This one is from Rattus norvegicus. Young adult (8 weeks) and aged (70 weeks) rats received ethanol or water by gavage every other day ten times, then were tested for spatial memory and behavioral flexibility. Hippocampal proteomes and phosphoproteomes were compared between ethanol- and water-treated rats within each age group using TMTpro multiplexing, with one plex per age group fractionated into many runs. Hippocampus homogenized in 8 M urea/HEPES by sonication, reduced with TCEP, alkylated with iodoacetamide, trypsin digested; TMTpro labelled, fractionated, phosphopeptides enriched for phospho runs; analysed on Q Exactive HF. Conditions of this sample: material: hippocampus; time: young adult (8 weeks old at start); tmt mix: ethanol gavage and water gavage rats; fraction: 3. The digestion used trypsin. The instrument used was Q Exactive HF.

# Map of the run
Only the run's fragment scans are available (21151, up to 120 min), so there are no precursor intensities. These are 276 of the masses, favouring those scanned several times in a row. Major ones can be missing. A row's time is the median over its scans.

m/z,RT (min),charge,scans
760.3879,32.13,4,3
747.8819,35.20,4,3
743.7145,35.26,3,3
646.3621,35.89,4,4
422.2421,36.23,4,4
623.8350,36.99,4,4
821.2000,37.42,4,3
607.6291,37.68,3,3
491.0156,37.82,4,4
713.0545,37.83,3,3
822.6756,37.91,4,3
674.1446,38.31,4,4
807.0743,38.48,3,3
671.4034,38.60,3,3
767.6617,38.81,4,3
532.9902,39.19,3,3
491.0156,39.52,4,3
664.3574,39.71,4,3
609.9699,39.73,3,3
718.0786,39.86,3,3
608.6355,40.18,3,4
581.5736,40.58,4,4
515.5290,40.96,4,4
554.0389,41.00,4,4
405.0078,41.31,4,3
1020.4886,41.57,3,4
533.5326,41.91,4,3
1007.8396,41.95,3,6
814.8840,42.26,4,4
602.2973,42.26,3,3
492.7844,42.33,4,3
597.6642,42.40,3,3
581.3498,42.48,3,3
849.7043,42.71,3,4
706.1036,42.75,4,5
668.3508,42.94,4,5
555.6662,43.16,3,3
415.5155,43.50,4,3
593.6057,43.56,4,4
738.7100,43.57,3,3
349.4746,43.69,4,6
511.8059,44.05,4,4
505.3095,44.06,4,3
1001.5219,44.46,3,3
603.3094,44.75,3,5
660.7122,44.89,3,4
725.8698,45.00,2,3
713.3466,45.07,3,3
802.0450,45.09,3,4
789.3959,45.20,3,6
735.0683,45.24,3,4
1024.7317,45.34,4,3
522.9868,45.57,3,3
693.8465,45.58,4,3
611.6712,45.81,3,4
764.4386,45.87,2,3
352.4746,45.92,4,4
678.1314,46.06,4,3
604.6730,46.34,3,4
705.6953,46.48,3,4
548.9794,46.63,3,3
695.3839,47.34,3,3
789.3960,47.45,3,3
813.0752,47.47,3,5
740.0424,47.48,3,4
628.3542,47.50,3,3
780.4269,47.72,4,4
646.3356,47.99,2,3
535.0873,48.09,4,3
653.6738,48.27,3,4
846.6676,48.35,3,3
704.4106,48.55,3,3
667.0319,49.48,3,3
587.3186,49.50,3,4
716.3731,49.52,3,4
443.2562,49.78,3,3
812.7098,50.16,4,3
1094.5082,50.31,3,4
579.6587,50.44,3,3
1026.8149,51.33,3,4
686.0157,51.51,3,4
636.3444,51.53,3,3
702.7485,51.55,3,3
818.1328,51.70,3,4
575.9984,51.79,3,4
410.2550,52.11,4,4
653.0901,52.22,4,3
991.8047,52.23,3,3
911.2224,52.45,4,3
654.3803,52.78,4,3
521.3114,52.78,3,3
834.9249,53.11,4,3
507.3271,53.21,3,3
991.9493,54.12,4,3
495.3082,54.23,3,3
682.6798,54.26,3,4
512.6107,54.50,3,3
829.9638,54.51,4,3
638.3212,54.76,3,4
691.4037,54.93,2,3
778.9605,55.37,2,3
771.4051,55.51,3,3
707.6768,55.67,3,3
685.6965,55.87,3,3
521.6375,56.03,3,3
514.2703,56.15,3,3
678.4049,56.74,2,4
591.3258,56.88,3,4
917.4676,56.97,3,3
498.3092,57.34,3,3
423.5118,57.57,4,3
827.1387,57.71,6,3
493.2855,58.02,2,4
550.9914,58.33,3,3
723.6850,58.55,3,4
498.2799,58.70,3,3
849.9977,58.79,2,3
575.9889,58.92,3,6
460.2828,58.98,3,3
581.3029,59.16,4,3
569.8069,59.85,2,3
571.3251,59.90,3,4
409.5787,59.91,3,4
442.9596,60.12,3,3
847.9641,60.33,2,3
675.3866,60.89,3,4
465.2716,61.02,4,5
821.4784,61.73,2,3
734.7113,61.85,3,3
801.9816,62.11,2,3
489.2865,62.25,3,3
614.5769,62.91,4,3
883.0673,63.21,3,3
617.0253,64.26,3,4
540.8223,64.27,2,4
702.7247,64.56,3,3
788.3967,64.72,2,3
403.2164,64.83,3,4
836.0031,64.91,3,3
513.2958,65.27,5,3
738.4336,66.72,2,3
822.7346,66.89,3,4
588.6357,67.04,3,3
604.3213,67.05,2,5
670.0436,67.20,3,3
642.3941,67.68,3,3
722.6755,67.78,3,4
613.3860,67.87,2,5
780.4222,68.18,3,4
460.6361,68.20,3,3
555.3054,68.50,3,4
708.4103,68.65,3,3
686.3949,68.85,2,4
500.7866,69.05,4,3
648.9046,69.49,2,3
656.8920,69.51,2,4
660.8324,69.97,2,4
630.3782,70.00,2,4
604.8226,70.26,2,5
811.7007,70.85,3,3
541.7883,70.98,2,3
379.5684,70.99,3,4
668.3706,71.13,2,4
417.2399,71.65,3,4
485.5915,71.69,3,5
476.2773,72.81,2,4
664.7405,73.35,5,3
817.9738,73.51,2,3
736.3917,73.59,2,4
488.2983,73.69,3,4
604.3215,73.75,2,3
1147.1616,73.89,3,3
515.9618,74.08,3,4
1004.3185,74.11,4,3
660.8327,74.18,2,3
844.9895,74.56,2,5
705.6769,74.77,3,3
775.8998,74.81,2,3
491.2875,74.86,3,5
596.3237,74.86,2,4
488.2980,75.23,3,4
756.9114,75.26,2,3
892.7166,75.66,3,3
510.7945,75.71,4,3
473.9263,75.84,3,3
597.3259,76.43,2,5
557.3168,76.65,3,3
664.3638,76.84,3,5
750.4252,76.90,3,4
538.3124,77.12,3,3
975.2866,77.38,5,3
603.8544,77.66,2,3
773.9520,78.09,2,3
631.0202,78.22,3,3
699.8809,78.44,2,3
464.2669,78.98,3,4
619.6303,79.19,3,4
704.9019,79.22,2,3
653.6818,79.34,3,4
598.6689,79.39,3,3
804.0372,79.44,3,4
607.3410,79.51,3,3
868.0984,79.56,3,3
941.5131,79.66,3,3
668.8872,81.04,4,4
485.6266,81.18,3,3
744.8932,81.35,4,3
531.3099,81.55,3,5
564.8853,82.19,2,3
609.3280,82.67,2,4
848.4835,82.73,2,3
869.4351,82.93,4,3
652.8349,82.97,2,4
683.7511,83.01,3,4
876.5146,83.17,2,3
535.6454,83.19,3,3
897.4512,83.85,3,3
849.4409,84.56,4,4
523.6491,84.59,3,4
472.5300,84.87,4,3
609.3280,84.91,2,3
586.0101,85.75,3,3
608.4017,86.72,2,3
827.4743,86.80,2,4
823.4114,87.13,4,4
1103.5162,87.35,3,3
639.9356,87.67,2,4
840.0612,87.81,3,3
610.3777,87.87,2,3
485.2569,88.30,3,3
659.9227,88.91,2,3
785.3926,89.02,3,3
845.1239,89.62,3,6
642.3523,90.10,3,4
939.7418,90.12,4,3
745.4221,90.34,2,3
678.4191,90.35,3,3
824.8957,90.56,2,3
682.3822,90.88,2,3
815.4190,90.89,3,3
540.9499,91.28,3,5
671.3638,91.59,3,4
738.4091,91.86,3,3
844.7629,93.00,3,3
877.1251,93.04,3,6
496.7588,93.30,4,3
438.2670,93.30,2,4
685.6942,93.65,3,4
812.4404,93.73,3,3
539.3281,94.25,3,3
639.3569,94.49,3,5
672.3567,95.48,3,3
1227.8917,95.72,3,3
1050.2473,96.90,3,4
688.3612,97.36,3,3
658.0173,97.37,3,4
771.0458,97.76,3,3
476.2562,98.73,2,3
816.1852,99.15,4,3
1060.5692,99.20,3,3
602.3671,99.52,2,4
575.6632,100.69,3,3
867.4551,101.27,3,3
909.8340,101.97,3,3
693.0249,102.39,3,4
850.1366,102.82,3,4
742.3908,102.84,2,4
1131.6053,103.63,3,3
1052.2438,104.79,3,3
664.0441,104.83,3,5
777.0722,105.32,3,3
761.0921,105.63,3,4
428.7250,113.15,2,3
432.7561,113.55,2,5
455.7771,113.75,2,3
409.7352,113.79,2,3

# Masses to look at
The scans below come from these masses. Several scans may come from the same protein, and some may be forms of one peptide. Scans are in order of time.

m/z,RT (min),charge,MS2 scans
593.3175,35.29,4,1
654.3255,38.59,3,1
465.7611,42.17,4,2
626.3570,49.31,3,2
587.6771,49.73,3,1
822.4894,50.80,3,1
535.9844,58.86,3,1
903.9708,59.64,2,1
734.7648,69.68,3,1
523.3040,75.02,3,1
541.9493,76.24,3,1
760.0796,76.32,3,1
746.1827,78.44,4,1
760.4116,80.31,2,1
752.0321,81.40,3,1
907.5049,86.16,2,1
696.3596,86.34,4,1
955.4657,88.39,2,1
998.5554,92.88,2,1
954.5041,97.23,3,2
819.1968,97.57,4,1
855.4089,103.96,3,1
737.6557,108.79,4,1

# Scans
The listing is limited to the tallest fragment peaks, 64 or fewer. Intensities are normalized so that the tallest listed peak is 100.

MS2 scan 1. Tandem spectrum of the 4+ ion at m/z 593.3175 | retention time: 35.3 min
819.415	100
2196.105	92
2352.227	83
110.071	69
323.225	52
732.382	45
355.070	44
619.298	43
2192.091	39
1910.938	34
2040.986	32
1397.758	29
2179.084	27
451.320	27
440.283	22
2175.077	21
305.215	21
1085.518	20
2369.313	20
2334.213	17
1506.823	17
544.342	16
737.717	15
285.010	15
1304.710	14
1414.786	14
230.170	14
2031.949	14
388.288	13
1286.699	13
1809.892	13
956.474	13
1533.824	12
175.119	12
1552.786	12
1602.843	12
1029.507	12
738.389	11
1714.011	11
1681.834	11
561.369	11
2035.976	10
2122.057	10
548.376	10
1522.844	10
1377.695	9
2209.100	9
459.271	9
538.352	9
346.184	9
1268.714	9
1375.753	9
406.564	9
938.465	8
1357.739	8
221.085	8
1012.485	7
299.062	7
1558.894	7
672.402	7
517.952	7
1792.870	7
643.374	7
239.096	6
Top candidate: [+304.2071]-QK[+304.2071]QEYEHSIC[+57.0215]INGR, probability 0.99
Source protein: Complement factor H (Cfh, Q91YB6)
Assigned peaks: 110.071 (imm. H), 175.119 (y1), 305.215 (intact tag), 346.184 (y3), 459.271 (y4), 517.952 (b7(3+)), 561.369 (internal K[+304.2071]Q), 619.298 (y5), 643.374 (b5(2+)), 732.382 (y6), 819.415 (y7), 938.465 (y8-18), 956.474 (y8), 1085.518 (y9), 1268.714 (b5-17), 1397.758 (b6-17), 1414.786 (b6), 1533.824 (b7-18)

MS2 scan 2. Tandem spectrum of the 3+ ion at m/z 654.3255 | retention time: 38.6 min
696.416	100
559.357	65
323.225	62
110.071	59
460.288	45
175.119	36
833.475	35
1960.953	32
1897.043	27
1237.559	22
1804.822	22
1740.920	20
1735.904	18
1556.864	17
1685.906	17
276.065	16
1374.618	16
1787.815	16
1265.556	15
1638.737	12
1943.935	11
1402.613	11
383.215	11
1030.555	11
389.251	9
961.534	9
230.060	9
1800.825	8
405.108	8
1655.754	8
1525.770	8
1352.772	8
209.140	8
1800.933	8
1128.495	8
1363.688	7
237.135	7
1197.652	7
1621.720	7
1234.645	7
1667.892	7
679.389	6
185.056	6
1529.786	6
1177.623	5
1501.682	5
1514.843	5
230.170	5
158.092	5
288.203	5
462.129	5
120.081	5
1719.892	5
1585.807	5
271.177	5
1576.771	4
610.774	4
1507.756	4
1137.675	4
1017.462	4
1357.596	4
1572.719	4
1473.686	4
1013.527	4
Top candidate: [+304.2071]-C[+57.0215]DEGFSQHHVATIR, probability 0.99
Source protein: Neurocan core protein (Ncan, P55067)
Assigned peaks: 110.071 (imm. H), 120.081 (imm. F), 158.092 (y1-17), 175.119 (y1), 209.140 (internal HV-28), 237.135 (internal HV), 271.177 (y2-17), 288.203 (y2), 389.251 (y3), 460.288 (y4), 559.357 (y5), 679.389 (y6-17), 696.416 (y6), 833.475 (y7), 961.534 (y8), 1030.555 (y9-18), 1128.495 (b7), 1177.623 (y10-18), 1234.645 (y11-18), 1237.559 (a8), 1265.556 (b8), 1363.688 (y12-18), 1374.618 (a9), 1402.613 (b9), 1473.686 (a10), 1501.682 (b10), 1572.719 (b11), 1655.754 (b12-18), 1960.953 (parent)

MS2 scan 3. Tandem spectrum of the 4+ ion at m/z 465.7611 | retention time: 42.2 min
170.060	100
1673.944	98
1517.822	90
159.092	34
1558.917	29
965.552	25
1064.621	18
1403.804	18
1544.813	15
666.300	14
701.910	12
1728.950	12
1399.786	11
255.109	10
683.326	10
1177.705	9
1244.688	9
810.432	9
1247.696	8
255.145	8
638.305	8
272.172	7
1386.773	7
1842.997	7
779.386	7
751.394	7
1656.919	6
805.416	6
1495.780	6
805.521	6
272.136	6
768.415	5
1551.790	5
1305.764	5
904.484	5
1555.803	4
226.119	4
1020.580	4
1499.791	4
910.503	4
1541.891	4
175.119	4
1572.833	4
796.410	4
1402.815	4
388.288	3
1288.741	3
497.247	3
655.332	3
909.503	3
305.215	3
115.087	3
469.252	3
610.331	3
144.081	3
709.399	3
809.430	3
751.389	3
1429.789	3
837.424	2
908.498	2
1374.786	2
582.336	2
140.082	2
Top candidate: WDRPQIVC[+57.0215]TK[+304.2071]PR, probability 0.99
Source protein: Neurocan core protein (Ncan, P55067)
Assigned peaks: 159.092 (imm. W), 175.119 (y1), 226.119 (internal PQ), 255.145 (y2-17), 272.136 (internal DR), 272.172 (y2), 305.215 (intact tag), 497.247 (internal DRPQ), 655.332 (a5), 666.300 (b5-17), 683.326 (b5), 701.910 (y9(2+)), 768.415 (a6), 779.386 (b6-17), 796.410 (b6), 805.521 (y4), 965.552 (y5), 1064.621 (y6), 1177.705 (y7), 1288.741 (y8-17), 1305.764 (y8), 1402.815 (y9), 1541.891 (y10-17), 1558.917 (y10), 1656.919 (y11-17), 1673.944 (y11)

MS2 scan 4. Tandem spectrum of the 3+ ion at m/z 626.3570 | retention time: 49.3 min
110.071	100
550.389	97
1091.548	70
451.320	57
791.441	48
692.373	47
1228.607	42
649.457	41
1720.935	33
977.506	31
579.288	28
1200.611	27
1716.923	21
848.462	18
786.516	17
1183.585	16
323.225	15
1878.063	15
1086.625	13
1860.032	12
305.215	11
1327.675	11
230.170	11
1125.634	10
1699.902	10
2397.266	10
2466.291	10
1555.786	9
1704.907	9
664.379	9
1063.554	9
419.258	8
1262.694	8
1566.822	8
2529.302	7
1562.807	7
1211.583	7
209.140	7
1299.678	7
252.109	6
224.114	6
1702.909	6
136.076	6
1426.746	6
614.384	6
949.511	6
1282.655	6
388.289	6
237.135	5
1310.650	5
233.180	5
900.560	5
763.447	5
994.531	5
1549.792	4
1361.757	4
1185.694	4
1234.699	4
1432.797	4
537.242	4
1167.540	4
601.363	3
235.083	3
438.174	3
Top candidate: [+304.2071]-NC[+57.0215]LVGENHVVK[+304.2071], probability 0.99
Source protein: Tyrosine-protein kinase (Abl2, F1M0N1)
Assigned peaks: 110.071 (imm. H), 209.140 (internal HV-28), 224.114 (internal NH-28), 237.135 (internal HV), 252.109 (internal NH), 305.215 (intact tag), 419.258 (b1), 438.174 (internal GENH), 451.320 (y1), 550.389 (y2), 579.288 (b2), 649.457 (y3), 664.379 (a3), 692.373 (b3), 763.447 (a4), 786.516 (y4), 791.441 (b4), 848.462 (b5), 900.560 (y5), 949.511 (a6), 977.506 (b6), 1063.554 (a7), 1086.625 (y7), 1091.548 (b7), 1185.694 (y8), 1200.611 (a8), 1211.583 (b8-17), 1228.607 (b8), 1299.678 (a9), 1310.650 (b9-17), 1327.675 (b9), 1426.746 (b10)

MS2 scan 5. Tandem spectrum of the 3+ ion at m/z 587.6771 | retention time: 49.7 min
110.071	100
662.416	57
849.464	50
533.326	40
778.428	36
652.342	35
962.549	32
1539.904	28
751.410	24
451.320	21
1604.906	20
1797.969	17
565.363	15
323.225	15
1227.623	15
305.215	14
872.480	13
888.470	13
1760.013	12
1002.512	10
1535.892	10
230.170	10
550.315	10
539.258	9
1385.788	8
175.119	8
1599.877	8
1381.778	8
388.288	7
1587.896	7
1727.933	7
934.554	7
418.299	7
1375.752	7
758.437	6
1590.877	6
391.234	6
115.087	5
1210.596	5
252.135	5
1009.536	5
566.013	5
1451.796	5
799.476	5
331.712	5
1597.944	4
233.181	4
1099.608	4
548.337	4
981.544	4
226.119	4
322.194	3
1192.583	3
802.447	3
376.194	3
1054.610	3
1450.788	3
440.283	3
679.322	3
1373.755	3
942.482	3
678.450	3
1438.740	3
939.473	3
Top candidate: [+304.2071]-STGIDAIHPNK[+304.2071], probability 0.99
Source protein: Complement factor H (Cfh, Q91YB6)
Assigned peaks: 110.071 (imm. H), 305.215 (intact tag), 331.712 (y3(2+)), 451.320 (y1), 548.337 (y2-17), 550.315 (b3), 565.363 (y2), 662.416 (y3), 778.428 (b5), 799.476 (y4), 849.464 (b6), 934.554 (a7), 962.549 (b7), 1099.608 (b8)
Looks chimeric with: [+304.2071]-LDPQNHVLYSNR (3+, m/z 587.32): 175.119 (y1), 376.194 (y3), 533.326 (b2), 539.258 (y4), 652.342 (y5), 751.410 (y6), 758.437 (b4), 872.480 (b5), 888.470 (y7), 1002.512 (y8), 1009.536 (b6), 1227.623 (y10)

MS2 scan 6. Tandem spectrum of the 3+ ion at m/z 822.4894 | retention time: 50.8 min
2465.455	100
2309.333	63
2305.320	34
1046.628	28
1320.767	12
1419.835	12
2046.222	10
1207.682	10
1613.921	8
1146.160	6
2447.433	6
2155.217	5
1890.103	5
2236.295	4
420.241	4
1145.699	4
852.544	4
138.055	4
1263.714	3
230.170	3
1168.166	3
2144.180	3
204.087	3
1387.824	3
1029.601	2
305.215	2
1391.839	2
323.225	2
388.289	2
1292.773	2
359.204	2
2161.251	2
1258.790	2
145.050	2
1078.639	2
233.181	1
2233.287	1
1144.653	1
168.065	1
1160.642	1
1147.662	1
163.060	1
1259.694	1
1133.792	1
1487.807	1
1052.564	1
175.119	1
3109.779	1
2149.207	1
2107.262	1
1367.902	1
Top candidate: [+304.2071]-DK[+304.2071]PEEIVPASK[+304.2071]PSR, probability 0.99
Source protein: SH3 and multiple ankyrin repeat domains protein 2 (Shank2, Q9QX74)
Assigned peaks: 175.119 (y1), 305.215 (intact tag), 359.204 (y3), 420.241 (b1), 852.544 (b2), 1029.601 (y7-17), 1046.628 (y7), 1078.639 (b4), 1145.699 (y8), 1207.682 (b5), 1258.790 (y9), 1292.773 (a6), 1320.767 (b6), 1387.824 (y10), 1391.839 (a7), 1419.835 (b7), 1613.921 (y12), 2046.222 (y13), 2107.262 (b11), 2465.455 (parent)

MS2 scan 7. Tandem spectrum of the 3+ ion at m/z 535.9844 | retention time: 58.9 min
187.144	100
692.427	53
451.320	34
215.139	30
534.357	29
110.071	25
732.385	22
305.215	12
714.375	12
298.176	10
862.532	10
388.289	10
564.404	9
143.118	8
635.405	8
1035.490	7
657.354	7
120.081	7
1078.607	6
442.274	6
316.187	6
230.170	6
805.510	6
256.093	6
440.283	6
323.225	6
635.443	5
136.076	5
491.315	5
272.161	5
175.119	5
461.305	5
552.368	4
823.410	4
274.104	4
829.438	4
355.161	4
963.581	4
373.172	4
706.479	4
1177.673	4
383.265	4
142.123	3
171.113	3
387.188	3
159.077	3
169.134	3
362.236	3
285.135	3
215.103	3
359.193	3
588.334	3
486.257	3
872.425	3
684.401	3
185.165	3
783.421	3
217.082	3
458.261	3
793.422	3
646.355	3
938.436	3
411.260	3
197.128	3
Top candidate: [+304.2071]-GPESGPAAALK[+304.2071], probability 0.99
Source protein: SH3 and multiple ankyrin repeat domains protein 2 (Shank2, Q9QX74)
Assigned peaks: 305.215 (intact tag), 362.236 (b1), 451.320 (y1), 564.404 (y2), 588.334 (b3), 635.443 (y3), 657.354 (b4-18), 706.479 (y4), 714.375 (b5-18), 732.385 (b5), 829.438 (b6)

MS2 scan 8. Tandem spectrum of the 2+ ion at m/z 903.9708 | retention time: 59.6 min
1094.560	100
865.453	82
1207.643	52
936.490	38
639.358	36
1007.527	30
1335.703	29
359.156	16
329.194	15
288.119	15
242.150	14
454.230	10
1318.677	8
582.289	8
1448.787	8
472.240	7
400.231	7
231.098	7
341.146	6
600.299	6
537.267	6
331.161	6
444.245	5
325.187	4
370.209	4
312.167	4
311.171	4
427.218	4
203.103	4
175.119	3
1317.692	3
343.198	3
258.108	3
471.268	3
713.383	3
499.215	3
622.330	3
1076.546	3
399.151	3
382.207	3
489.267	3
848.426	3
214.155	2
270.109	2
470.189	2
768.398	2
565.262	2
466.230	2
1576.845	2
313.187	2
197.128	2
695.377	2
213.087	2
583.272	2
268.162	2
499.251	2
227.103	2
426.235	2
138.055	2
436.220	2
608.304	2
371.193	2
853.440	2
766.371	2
Top candidate: TEGALQISAAPEPAAAPGR, probability 0.99
Source protein: SH3 and multiple ankyrin repeat domains protein 2 (Shank2, Q9QX74)
Assigned peaks: 175.119 (y1), 203.103 (a2), 213.087 (b2-18), 214.155 (internal LQ-28), 227.103 (internal PE), 231.098 (b2), 242.150 (internal LQ), 258.108 (internal EGA), 270.109 (b3-18), 288.119 (b3), 311.171 (internal PAAA), 312.167 (y3-17), 313.187 (internal ALQ), 329.194 (y3), 331.161 (a4), 341.146 (b4-18), 343.198 (internal ISAA), 359.156 (b4), 370.209 (internal GALQ), 371.193 (internal EGAL), 400.231 (y4), 444.245 (a5), 454.230 (b5-18), 466.230 (internal PEPAA), 471.268 (y5), 472.240 (b5), 537.267 (internal PEPAAA), 582.289 (b6-18), 583.272 (b6-17), 600.299 (b6), 622.330 (y7-17), 639.358 (y7), 695.377 (b7-18), 713.383 (b7), 768.398 (y8), 848.426 (y9-17), 853.440 (y18(2+)), 865.453 (y9), 936.490 (y10), 1007.527 (y11), 1076.546 (y12-18), 1094.560 (y12), 1207.643 (y13), 1317.692 (y14-18), 1335.703 (y14), 1448.787 (y15), 1576.845 (y17)

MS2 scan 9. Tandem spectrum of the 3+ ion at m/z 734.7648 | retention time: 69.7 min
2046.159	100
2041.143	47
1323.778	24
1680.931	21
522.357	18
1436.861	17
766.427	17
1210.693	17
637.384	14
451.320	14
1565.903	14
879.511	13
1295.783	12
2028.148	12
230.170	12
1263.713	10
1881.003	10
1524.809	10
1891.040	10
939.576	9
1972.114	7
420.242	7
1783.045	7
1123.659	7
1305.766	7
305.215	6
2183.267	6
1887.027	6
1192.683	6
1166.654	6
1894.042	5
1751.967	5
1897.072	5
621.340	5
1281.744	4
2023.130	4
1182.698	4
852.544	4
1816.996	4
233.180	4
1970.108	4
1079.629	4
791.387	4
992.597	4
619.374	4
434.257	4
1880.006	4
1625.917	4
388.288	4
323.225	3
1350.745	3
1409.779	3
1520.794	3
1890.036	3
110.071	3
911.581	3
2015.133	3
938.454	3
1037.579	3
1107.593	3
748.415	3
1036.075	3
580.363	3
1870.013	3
Top candidate: [+304.2071]-DK[+304.2071]SPSSLLEDAK[+304.2071], probability 0.99
Source protein: Tyrosine-protein kinase (Abl2, F1M0N1)
Assigned peaks: 305.215 (intact tag), 420.242 (b1), 451.320 (y1), 522.357 (y2), 619.374 (y3-18), 637.384 (y3), 748.415 (y4-18), 766.427 (y4), 852.544 (b2), 879.511 (y5), 911.581 (a3), 939.576 (b3), 992.597 (y6), 1079.629 (y7), 1123.659 (b5), 1166.654 (y8), 1182.698 (a6), 1192.683 (b6-18), 1210.693 (b6), 1263.713 (y9), 1295.783 (a7), 1305.766 (b7-18), 1323.778 (b7), 1350.745 (y10), 1436.861 (b8), 1565.903 (b9), 1680.931 (b10), 1751.967 (b11), 1783.045 (y11)

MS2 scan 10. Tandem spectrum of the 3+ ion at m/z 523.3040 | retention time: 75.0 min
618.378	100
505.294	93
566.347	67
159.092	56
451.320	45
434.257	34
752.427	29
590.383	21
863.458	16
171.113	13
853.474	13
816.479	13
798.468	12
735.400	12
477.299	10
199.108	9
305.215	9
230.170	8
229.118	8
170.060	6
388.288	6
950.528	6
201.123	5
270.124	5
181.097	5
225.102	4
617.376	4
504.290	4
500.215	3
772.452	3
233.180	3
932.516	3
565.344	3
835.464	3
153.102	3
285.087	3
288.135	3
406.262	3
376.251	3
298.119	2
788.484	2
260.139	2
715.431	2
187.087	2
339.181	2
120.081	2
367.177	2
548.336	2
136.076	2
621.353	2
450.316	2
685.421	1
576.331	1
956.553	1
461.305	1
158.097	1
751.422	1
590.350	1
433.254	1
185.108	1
Top candidate: [+304.2071]-EALPTWDK[+304.2071], probability 0.99
Source protein: COP9 signalosome complex subunit 4 (Cops4, Q68FS2)
Assigned peaks: 159.092 (imm. W), 171.113 (internal PT-28), 181.097 (internal PT-18), 199.108 (internal PT), 260.139 (internal TW-28), 270.124 (internal TW-18), 288.135 (internal TW), 305.215 (intact tag), 406.262 (a1), 434.257 (b1), 451.320 (y1), 477.299 (a2), 500.215 (internal PTWD), 505.294 (b2), 548.336 (y2-18), 566.347 (y2), 590.383 (a3), 618.378 (b3), 715.431 (b4), 735.400 (y3-17), 752.427 (y3), 788.484 (a5), 798.468 (b5-18), 816.479 (b5), 835.464 (y4-18), 853.474 (y4), 932.516 (y5-18), 950.528 (y5)

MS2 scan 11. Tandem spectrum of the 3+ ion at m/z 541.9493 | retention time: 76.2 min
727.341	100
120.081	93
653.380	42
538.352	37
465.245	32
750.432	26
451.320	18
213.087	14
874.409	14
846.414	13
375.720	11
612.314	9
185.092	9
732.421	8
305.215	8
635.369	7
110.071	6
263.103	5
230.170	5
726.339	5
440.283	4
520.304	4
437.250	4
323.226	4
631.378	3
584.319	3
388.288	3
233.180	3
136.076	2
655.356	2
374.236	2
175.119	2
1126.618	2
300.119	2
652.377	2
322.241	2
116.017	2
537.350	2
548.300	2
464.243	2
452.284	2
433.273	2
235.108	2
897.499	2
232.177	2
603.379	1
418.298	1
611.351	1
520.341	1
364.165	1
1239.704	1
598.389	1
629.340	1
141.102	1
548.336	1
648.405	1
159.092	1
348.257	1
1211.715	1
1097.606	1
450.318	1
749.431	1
Top candidate: [+304.2071]-C[+57.0215]FDFPDSK[+304.2071], probability 0.99
Source protein: Vacuolar protein sorting 13 homolog C (Vps13c, A0A8I5ZMR7)
Assigned peaks: 120.081 (imm. F), 185.092 (internal PD-28), 213.087 (internal PD), 235.108 (internal FD-28), 263.103 (internal FD), 300.119 (internal PDS), 305.215 (intact tag), 375.720 (y4(2+)), 437.250 (a1), 451.320 (y1), 465.245 (b1), 520.341 (y2-18), 538.352 (y2), 584.319 (a2), 612.314 (b2), 635.369 (y3-18), 653.380 (y3), 727.341 (b3), 732.421 (y4-18), 750.432 (y4), 846.414 (a4), 874.409 (b4), 897.499 (y5)

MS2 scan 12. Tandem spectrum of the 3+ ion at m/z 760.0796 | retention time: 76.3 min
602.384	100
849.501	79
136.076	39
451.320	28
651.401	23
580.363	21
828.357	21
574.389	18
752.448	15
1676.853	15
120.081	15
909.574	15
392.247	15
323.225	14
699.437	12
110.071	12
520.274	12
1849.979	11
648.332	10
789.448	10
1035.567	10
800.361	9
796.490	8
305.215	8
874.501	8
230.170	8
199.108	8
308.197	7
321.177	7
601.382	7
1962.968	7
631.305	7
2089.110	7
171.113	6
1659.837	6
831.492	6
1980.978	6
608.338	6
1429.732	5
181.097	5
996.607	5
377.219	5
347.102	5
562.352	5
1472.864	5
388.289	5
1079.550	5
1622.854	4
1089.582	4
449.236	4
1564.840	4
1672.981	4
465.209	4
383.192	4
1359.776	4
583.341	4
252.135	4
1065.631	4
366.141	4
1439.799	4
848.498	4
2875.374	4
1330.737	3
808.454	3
Top candidate: [+304.2071]-SPLPPLSSC[+57.0215]GEPTAEK[+304.2071], probability 0.99
Source protein: Vacuolar protein sorting 13 homolog D (Vps13d, A0A8I6GHP9)
Assigned peaks: 171.113 (internal PT-28), 181.097 (internal PT-18), 199.108 (internal PT), 305.215 (intact tag), 308.197 (internal PLP), 347.102 (internal C[+57.0215]GE), 392.247 (b1), 451.320 (y1), 562.352 (y2-18), 574.389 (a3), 580.363 (y2), 602.384 (b3), 651.401 (y3), 699.437 (b4), 752.448 (y4), 796.490 (b5), 831.492 (y5-18), 849.501 (y5), 909.574 (b6), 996.607 (b7), 1035.567 (y7), 1065.631 (b8-18), 1429.732 (b11), 1659.837 (y13-17), 1676.853 (y13)

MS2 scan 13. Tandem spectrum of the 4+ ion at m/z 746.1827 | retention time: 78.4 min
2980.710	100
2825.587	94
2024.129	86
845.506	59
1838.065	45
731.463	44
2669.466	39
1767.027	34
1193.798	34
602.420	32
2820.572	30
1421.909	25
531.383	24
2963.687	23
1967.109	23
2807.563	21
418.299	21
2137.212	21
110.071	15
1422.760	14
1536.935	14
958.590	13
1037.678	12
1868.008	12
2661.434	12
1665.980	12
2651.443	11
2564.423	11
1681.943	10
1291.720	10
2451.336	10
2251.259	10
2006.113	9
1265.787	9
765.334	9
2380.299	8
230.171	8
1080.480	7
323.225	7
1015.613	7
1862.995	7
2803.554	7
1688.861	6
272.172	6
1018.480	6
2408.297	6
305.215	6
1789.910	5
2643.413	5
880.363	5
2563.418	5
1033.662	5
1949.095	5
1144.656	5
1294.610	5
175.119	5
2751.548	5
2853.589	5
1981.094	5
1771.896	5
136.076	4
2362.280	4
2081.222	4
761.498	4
Top candidate: [+304.2071]-ILAENLGEATEDIDK[+304.2071]GK[+304.2071]PR, probability 0.99
Source protein: Vacuolar protein sorting 13 homolog C (Vps13c, A0A8I5ZMR7)
Assigned peaks: 175.119 (y1), 272.172 (y2), 305.215 (intact tag), 418.299 (b1), 531.383 (b2), 602.420 (b3), 731.463 (b4), 761.498 (y4), 845.506 (b5), 958.590 (b6), 1015.613 (b7), 1144.656 (b8), 1193.798 (y5), 1421.909 (y7), 1536.935 (y8), 1665.980 (y9), 1767.027 (y10), 1771.896 (b14-17), 1838.065 (y11), 1949.095 (y12-18), 1967.109 (y12), 2006.113 (y13-18), 2024.129 (y13), 2137.212 (y14), 2251.259 (y15), 2362.280 (y16-18), 2380.299 (y16), 2451.336 (y17), 2564.423 (y18)

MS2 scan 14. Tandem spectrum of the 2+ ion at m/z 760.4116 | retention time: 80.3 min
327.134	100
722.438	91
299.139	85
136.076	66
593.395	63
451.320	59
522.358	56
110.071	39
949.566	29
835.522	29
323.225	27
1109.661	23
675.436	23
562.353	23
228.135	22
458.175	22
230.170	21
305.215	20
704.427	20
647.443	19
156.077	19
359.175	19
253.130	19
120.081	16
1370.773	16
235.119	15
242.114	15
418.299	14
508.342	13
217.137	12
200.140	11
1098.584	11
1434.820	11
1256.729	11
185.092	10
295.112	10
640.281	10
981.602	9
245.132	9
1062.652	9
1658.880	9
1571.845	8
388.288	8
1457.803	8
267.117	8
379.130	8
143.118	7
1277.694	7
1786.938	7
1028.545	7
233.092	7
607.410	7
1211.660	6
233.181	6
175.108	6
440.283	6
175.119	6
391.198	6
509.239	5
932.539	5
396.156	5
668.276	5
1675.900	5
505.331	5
Top candidate: YYMLNIEAAK[+304.2071], probability 0.99
Source protein: Sorting nexin-5 (Snx5, B1H267)
Assigned peaks: 136.076 (imm. Y), 200.140 (internal LN-28), 217.137 (internal ML-28), 228.135 (internal LN), 245.132 (internal ML), 267.117 (internal YM-28), 295.112 (internal YM), 299.139 (a2), 305.215 (intact tag), 327.134 (b2), 359.175 (internal MLN), 451.320 (y1), 458.175 (b3), 505.331 (y2-17), 522.358 (y2), 593.395 (y3), 668.276 (b5-17), 704.427 (y4-18), 722.438 (y4), 835.522 (y5), 932.539 (y6-17), 949.566 (y6), 1062.652 (y7)

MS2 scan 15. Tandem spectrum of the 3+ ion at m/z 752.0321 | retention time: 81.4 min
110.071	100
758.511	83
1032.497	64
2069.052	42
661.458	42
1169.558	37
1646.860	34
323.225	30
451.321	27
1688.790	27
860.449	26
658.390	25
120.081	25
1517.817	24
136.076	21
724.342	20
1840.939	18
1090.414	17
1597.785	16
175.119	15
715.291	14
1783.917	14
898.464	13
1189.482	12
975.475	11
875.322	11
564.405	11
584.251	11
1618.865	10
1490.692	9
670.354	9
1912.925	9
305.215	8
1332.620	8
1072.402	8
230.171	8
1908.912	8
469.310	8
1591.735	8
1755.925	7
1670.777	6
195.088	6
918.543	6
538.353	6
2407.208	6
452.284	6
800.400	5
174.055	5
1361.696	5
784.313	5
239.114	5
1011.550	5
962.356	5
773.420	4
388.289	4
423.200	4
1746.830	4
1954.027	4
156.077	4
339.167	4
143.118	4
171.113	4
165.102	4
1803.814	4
Top candidate: HTVMDMC[+57.0215]SQVFC[+57.0215]PPLK[+304.2071], probability 0.99
Source protein: SLIT-ROBO Rho GTPase activating protein 3 (Srgap3, A0A8I6GHT9)
Assigned peaks: 110.071 (imm. H), 120.081 (imm. F), 239.114 (b2), 305.215 (intact tag), 451.321 (y1), 564.405 (y2), 584.251 (b5), 661.458 (y3), 715.291 (b6), 758.511 (y4), 875.322 (b7), 918.543 (y5), 962.356 (b8), 1072.402 (b9-18), 1090.414 (b9), 1189.482 (b10)

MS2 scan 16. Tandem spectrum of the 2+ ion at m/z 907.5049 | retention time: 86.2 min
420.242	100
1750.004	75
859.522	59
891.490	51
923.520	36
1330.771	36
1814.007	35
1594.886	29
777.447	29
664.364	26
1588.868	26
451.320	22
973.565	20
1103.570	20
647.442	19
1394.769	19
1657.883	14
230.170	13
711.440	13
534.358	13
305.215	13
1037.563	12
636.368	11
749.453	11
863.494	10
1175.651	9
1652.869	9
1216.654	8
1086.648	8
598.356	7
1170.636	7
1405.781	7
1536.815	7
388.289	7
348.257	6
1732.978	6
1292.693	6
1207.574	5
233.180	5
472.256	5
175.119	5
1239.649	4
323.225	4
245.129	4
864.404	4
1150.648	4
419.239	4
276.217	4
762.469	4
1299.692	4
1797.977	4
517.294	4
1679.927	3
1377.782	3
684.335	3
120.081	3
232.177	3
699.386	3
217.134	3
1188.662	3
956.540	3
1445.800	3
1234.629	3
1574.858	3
Top candidate: [+304.2071]-DPFLNPDLM[+15.9949]K[+304.2071], probability 0.99
Source protein: G protein subunit gamma 13 (Gng13, G3V8Y0)
Assigned peaks: 120.081 (imm. F), 217.134 (internal PF-28), 245.129 (internal PF), 305.215 (intact tag), 420.242 (b1), 451.320 (y1), 472.256 (internal PFLN), 517.294 (b2), 534.358 (y2-64), 598.356 (y2), 636.368 (a3), 647.442 (y3-64), 664.364 (b3), 684.335 (internal PFLNPD), 711.440 (y3), 749.453 (a4), 762.469 (y4-64), 777.447 (b4), 859.522 (y5-64), 863.494 (a5), 891.490 (b5), 923.520 (y5), 973.565 (y6-64), 1037.563 (y6), 1086.648 (y7-64), 1103.570 (b7), 1150.648 (y7), 1188.662 (a8), 1216.654 (b8), 1299.692 (b9-64), 1330.771 (y9-64), 1394.769 (y9), 1814.007 (parent)

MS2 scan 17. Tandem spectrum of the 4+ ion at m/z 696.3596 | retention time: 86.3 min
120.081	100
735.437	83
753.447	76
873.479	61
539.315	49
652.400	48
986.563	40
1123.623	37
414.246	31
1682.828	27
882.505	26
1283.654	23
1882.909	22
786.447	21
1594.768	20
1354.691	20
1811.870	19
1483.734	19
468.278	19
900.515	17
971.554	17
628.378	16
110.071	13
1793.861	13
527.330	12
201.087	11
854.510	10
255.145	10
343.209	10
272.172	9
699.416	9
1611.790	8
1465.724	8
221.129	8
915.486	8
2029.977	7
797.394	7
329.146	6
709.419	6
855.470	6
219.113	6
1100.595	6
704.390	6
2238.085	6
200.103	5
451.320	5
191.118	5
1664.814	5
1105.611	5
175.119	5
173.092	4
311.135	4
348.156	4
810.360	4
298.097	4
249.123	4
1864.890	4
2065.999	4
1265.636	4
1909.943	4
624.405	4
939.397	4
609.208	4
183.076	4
Top candidate: [+304.2071]-YALTFAEAQEAC[+57.0215]HLSSATIAAPR, probability 0.99
Source protein: Neurocan core protein (Ncan, P55067)
Assigned peaks: 110.071 (imm. H), 120.081 (imm. F), 173.092 (internal AT), 175.119 (y1), 183.076 (internal AE-18), 191.118 (internal FA-28), 200.103 (internal AQ), 201.087 (internal AE), 219.113 (internal FA), 221.129 (internal TF-28), 249.123 (internal TF), 255.145 (y2-17), 272.172 (y2), 298.097 (internal C[+57.0215]H), 311.135 (internal EAQ-18), 329.146 (internal EAQ), 343.209 (y3), 348.156 (internal FAE), 414.246 (y4), 468.278 (b1), 527.330 (y5), 539.315 (b2), 624.405 (a3), 628.378 (y6), 652.400 (b3), 699.416 (y7), 735.437 (b4-18), 753.447 (b4), 786.447 (y8), 797.394 (y15-18(2+)), 855.470 (y9-18), 873.479 (y9), 882.505 (b5-18), 900.515 (b5), 971.554 (b6), 986.563 (y10), 1100.595 (b7), 1105.611 (y11-18), 1123.623 (y11), 1265.636 (y12-18), 1283.654 (y12), 1354.691 (y13), 1465.724 (y14-18), 1483.734 (y14), 1594.768 (y15-17), 1611.790 (y15), 1664.814 (y16-18), 1682.828 (y16), 1793.861 (y17-18), 1811.870 (y17), 1864.890 (y18-18), 1882.909 (y18), 1909.943 (b14), 2029.977 (y19), 2065.999 (b16-18), 2238.085 (b18-18)

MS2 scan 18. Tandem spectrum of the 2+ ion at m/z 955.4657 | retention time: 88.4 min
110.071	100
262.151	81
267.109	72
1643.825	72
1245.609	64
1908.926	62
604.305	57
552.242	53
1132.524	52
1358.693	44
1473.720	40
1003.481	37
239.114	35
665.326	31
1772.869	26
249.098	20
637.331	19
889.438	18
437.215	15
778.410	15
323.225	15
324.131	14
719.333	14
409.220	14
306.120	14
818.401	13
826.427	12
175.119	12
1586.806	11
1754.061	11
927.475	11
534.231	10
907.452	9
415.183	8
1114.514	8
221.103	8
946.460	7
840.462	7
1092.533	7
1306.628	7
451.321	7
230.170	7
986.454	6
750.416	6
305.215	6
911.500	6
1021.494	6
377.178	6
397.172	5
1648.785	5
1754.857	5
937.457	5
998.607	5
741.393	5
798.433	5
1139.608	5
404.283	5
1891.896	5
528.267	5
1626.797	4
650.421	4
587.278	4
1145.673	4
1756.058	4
Top candidate: HEGLDIIENAVDNLDSR, probability 0.99
Source protein: SLIT-ROBO Rho GTPase activating protein 3 (Srgap3, A0A8I6GHT9)
Assigned peaks: 110.071 (imm. H), 175.119 (y1), 239.114 (a2), 249.098 (b2-18), 262.151 (y2), 267.109 (b2), 306.120 (b3-18), 324.131 (b3), 377.178 (y3), 409.220 (a4), 415.183 (internal EGLD), 437.215 (b4), 534.231 (b5-18), 552.242 (b5), 587.278 (y5-17), 604.305 (y5), 637.331 (a6), 665.326 (b6), 719.333 (y6), 750.416 (a7), 778.410 (b7), 818.401 (y7), 889.438 (y8), 907.452 (b8), 946.460 (parent-18(2+)), 986.454 (y9-17), 1003.481 (y9), 1021.494 (b9), 1092.533 (b10), 1114.514 (y10-18), 1132.524 (y10), 1245.609 (y11), 1306.628 (b12), 1358.693 (y12), 1473.720 (y13), 1586.806 (y14), 1626.797 (y15-17), 1643.825 (y15), 1648.785 (b15), 1754.857 (y16-18), 1772.869 (y16)

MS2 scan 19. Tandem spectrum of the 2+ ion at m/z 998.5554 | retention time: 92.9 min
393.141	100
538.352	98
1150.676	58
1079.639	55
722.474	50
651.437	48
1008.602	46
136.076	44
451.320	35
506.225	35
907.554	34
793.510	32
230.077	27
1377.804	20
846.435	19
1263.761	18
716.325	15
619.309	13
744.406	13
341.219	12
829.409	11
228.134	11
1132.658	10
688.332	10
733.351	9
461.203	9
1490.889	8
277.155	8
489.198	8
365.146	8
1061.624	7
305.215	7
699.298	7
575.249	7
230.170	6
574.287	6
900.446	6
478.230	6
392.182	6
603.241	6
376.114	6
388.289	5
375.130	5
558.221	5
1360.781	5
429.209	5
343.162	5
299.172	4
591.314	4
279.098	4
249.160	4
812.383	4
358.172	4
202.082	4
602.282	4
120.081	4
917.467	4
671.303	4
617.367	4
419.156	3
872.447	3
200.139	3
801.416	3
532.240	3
Top candidate: NDYLLNLAATNAAISK[+304.2071], probability 0.99
Source protein: SLIT-ROBO Rho GTPase activating protein 3 (Srgap3, A0A8I6GHT9)
Assigned peaks: 136.076 (imm. Y), 200.139 (internal LN-28), 202.082 (a2), 228.134 (internal LN), 230.077 (b2), 249.160 (internal YL-28), 277.155 (internal YL), 279.098 (internal DY), 299.172 (internal NLA), 305.215 (intact tag), 341.219 (internal LLN), 358.172 (internal AATN), 365.146 (a3), 375.130 (b3-18), 376.114 (b3-17), 392.182 (internal DYL), 393.141 (b3), 451.320 (y1), 478.230 (a4), 489.198 (b4-17), 506.225 (b4), 538.352 (y2), 591.314 (a5), 602.282 (b5-17), 619.309 (b5), 651.437 (y3), 716.325 (b6-17), 722.474 (y4), 733.351 (b6), 793.510 (y5), 829.409 (b7-17), 846.435 (b7), 900.446 (b8-17), 907.554 (y6), 917.467 (b8), 1008.602 (y7), 1061.624 (y8-18), 1079.639 (y8), 1132.658 (y9-18), 1150.676 (y9), 1263.761 (y10), 1360.781 (y11-17), 1377.804 (y11), 1490.889 (y12)

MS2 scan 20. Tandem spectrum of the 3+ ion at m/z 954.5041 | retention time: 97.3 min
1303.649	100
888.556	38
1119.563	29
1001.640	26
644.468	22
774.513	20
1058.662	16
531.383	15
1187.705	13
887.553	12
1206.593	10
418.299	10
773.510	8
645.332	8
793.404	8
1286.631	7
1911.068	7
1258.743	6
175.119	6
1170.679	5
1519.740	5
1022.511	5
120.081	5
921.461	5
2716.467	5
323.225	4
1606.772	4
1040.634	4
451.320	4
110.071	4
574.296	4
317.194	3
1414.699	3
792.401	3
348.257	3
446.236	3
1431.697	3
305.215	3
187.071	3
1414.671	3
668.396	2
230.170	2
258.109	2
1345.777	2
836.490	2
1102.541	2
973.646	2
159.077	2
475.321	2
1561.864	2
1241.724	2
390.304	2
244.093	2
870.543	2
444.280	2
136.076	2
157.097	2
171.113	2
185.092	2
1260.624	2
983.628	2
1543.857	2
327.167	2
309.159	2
Top candidate: [+304.2071]-ILLENLGEASSQPSPTQFAQEAAR, probability 0.90
Source protein: Vacuolar protein sorting 13 homolog C (Vps13c, A0A8I5ZMR7)
Assigned peaks: 120.081 (imm. F), 175.119 (y1), 258.109 (internal GEA), 305.215 (intact tag), 309.159 (internal PTQ-18), 317.194 (y3), 327.167 (internal PTQ), 390.304 (a1), 418.299 (b1), 446.236 (y4), 531.383 (b2), 574.296 (y5), 644.468 (b3), 645.332 (y6), 773.510 (b4), 792.401 (y7), 887.553 (b5), 1040.634 (b7-17)

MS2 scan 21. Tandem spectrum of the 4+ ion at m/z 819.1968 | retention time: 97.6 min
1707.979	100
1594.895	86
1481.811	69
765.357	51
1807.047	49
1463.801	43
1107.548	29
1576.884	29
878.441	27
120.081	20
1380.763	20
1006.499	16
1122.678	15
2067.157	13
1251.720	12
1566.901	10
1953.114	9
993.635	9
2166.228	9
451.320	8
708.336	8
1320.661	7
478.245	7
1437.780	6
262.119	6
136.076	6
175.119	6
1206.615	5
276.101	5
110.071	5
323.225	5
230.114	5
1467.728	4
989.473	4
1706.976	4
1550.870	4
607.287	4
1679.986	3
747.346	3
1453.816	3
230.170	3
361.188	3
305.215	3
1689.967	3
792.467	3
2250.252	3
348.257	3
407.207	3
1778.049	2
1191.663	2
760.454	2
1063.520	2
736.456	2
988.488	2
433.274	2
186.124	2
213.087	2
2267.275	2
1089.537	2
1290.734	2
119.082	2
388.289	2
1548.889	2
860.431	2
Top candidate: [+304.2071]-QQK[+304.2071]EEETILVFNVTQLGTEATMR, probability 0.99
Source protein: Vacuolar protein sorting 13 homolog C (Vps13c, A0A8I5ZMR7)
Assigned peaks: 120.081 (imm. F), 175.119 (y1), 230.114 (internal TQ), 262.119 (internal FN), 305.215 (intact tag), 361.188 (internal VFN), 407.207 (y3), 433.274 (b1), 478.245 (y4), 607.287 (y5), 708.336 (y6), 747.346 (y7-18), 765.357 (y7), 860.431 (y8-18), 878.441 (y8), 988.488 (y9-18), 989.473 (y9-17), 993.635 (b3), 1006.499 (y9), 1089.537 (y10-18), 1107.548 (y10), 1122.678 (b4), 1206.615 (y11), 1251.720 (b5), 1320.661 (y12), 1380.763 (b6), 1453.816 (a7), 1463.801 (b7-18), 1467.728 (y13), 1481.811 (b7), 1566.901 (a8), 1576.884 (b8-18), 1594.895 (b8), 1679.986 (a9), 1689.967 (b9-18), 1707.979 (b9), 1807.047 (b10), 2250.252 (b14-18)

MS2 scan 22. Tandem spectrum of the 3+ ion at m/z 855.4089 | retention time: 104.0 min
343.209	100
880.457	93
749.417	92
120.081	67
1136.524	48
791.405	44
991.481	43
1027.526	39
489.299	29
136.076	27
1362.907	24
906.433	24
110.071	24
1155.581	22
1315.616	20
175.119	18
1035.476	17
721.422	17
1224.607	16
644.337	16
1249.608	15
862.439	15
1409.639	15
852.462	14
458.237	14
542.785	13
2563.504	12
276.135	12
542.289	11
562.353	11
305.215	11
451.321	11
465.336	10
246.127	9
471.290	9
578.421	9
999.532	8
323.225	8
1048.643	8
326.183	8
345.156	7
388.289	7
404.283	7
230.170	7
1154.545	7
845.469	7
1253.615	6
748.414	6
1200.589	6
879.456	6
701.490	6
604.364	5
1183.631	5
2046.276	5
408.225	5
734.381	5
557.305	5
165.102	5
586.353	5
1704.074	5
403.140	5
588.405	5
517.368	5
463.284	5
Top candidate: [+304.2071]-PSPYMFQC[+57.0215]ITEDFSVDPAR, probability 0.99
Source protein: Chronophin (Pdxp, Q8VD52)
Assigned peaks: 120.081 (imm. F), 136.076 (imm. Y), 175.119 (y1), 276.135 (internal FQ), 305.215 (intact tag), 326.183 (y3-17), 343.209 (y3), 458.237 (y4), 471.290 (b2-18), 489.299 (b2), 557.305 (y5), 586.353 (b3), 644.337 (y6), 721.422 (a4), 749.417 (b4), 791.405 (y7), 852.462 (a5), 862.439 (b5-18), 880.457 (b5), 906.433 (y8), 999.532 (a6), 1027.526 (b6), 1035.476 (y9), 1136.524 (y10), 1155.581 (b7), 1249.608 (y11), 1315.616 (b8), 1409.639 (y12)

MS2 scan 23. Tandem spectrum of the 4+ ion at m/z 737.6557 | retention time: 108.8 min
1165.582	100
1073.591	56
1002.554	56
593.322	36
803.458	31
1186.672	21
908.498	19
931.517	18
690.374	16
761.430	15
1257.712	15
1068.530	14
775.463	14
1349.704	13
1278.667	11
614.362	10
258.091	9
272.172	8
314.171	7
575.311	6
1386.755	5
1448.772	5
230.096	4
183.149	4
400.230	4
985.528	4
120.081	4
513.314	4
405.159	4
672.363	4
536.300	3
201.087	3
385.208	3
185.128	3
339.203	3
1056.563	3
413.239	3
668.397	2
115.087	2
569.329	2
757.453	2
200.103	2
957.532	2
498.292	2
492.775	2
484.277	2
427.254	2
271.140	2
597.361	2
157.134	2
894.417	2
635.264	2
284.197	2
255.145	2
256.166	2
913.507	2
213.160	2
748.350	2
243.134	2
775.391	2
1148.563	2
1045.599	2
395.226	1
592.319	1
Top candidate: [+304.2071]-SGSGPIQAALAELVALPC[+57.0215]FFTLQPR, probability 0.99
Source protein: Neurocan core protein (Ncan, P55067)
Assigned peaks: 120.081 (imm. F), 157.134 (internal AL-28), 185.128 (internal AL), 200.103 (internal QA), 201.087 (internal AE), 213.160 (internal LV), 230.096 (internal PC[+57.0215]-28), 243.134 (internal EL), 255.145 (y2-17), 256.166 (internal AAL), 258.091 (internal PC[+57.0215]), 271.140 (internal QAA), 272.172 (y2), 284.197 (internal LVA), 314.171 (internal LAE), 339.203 (internal PIQ), 385.208 (internal ALAE), 400.230 (y3), 405.159 (internal PC[+57.0215]F), 413.239 (internal AELV), 427.254 (internal LAEL), 513.314 (y4), 536.300 (b3), 575.311 (b4-18), 593.322 (b4), 614.362 (y5), 672.363 (b5-18), 690.374 (b5), 761.430 (y6), 775.463 (a6), 803.458 (b6), 908.498 (y7), 913.507 (b7-18), 931.517 (b7), 985.528 (b8-17), 1002.554 (b8), 1045.599 (a9), 1056.563 (b9-17), 1068.530 (y8), 1073.591 (b9), 1148.563 (y9-17), 1165.582 (y9), 1186.672 (b10), 1257.712 (b11), 1278.667 (y10), 1349.704 (y11), 1386.755 (b12), 1448.772 (y12)

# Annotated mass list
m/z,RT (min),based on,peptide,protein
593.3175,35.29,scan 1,[+304.2071]-QK[+304.2071]QEYEHSIC[+57.0215]INGR,Cfh
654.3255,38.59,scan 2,[+304.2071]-C[+57.0215]DEGFSQHHVATIR,Ncan
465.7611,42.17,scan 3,WDRPQIVC[+57.0215]TK[+304.2071]PR,Ncan
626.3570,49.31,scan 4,[+304.2071]-NC[+57.0215]LVGENHVVK[+304.2071],Abl2
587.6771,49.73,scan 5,[+304.2071]-STGIDAIHPNK[+304.2071],Cfh
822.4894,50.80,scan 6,[+304.2071]-DK[+304.2071]PEEIVPASK[+304.2071]PSR,Shank2
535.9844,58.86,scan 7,[+304.2071]-GPESGPAAALK[+304.2071],Shank2
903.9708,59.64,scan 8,TEGALQISAAPEPAAAPGR,Shank2
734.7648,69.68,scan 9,[+304.2071]-DK[+304.2071]SPSSLLEDAK[+304.2071],Abl2
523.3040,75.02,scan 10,[+304.2071]-EALPTWDK[+304.2071],Cops4
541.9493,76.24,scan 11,[+304.2071]-C[+57.0215]FDFPDSK[+304.2071],Vps13c
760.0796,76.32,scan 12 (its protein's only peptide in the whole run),[+304.2071]-SPLPPLSSC[+57.0215]GEPTAEK[+304.2071],Vps13d (rests on one peptide)
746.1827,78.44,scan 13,[+304.2071]-ILAENLGEATEDIDK[+304.2071]GK[+304.2071]PR,Vps13c
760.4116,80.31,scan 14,YYMLNIEAAK[+304.2071],Snx5
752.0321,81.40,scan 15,HTVMDMC[+57.0215]SQVFC[+57.0215]PPLK[+304.2071],Srgap3
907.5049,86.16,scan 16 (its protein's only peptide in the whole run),[+304.2071]-DPFLNPDLM[+15.9949]K[+304.2071],Gng13 (rests on one peptide)
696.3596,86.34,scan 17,[+304.2071]-YALTFAEAQEAC[+57.0215]HLSSATIAAPR,Ncan
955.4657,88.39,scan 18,HEGLDIIENAVDNLDSR,Srgap3
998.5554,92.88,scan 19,NDYLLNLAATNAAISK[+304.2071],Srgap3
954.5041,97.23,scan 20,[+304.2071]-ILLENLGEASSQPSPTQFAQEAAR,Vps13c
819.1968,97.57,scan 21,[+304.2071]-QQK[+304.2071]EEETILVFNVTQLGTEATMR,Vps13c
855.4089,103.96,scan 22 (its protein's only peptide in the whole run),[+304.2071]-PSPYMFQC[+57.0215]ITEDFSVDPAR,Pdxp (rests on one peptide)
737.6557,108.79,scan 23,[+304.2071]-SGSGPIQAALAELVALPC[+57.0215]FFTLQPR,Ncan

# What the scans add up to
- Scans 1 and 5: 2 peptides of Complement factor H (Cfh, Q91YB6). These scans cover residues 757-767 and 782-795 of its 1236 residues.
- Scans 2, 3, 17 and 23: 4 peptides of Neurocan core protein (Ncan, P55067). These scans cover residues 41-65, 170-192, 1185-1198 and 1205-1216 of its 1257 residues.
- Scans 4 and 9: 2 peptides of Tyrosine-protein kinase (Abl2, F1M0N1). These scans cover residues 412-422 and 627-638 of its 1208 residues.
- Scans 6, 7 and 8: 3 peptides of SH3 and multiple ankyrin repeat domains protein 2 (Shank2, Q9QX74). These scans cover residues 396-409, 806-816 and 980-998 of its 1474 residues.
- Scans 11, 13, 20 and 21: 4 peptides of Vacuolar protein sorting 13 homolog C (Vps13c, A0A8I5ZMR7). These scans cover residues 903-925, 1341-1359, 1456-1463 and 1855-1878 of its 3718 residues.
- Scans 15, 18 and 19: 3 peptides of SLIT-ROBO Rho GTPase activating protein 3 (Srgap3, A0A8I6GHT9). These scans cover residues 241-256, 296-312 and 316-331 of its 1104 residues.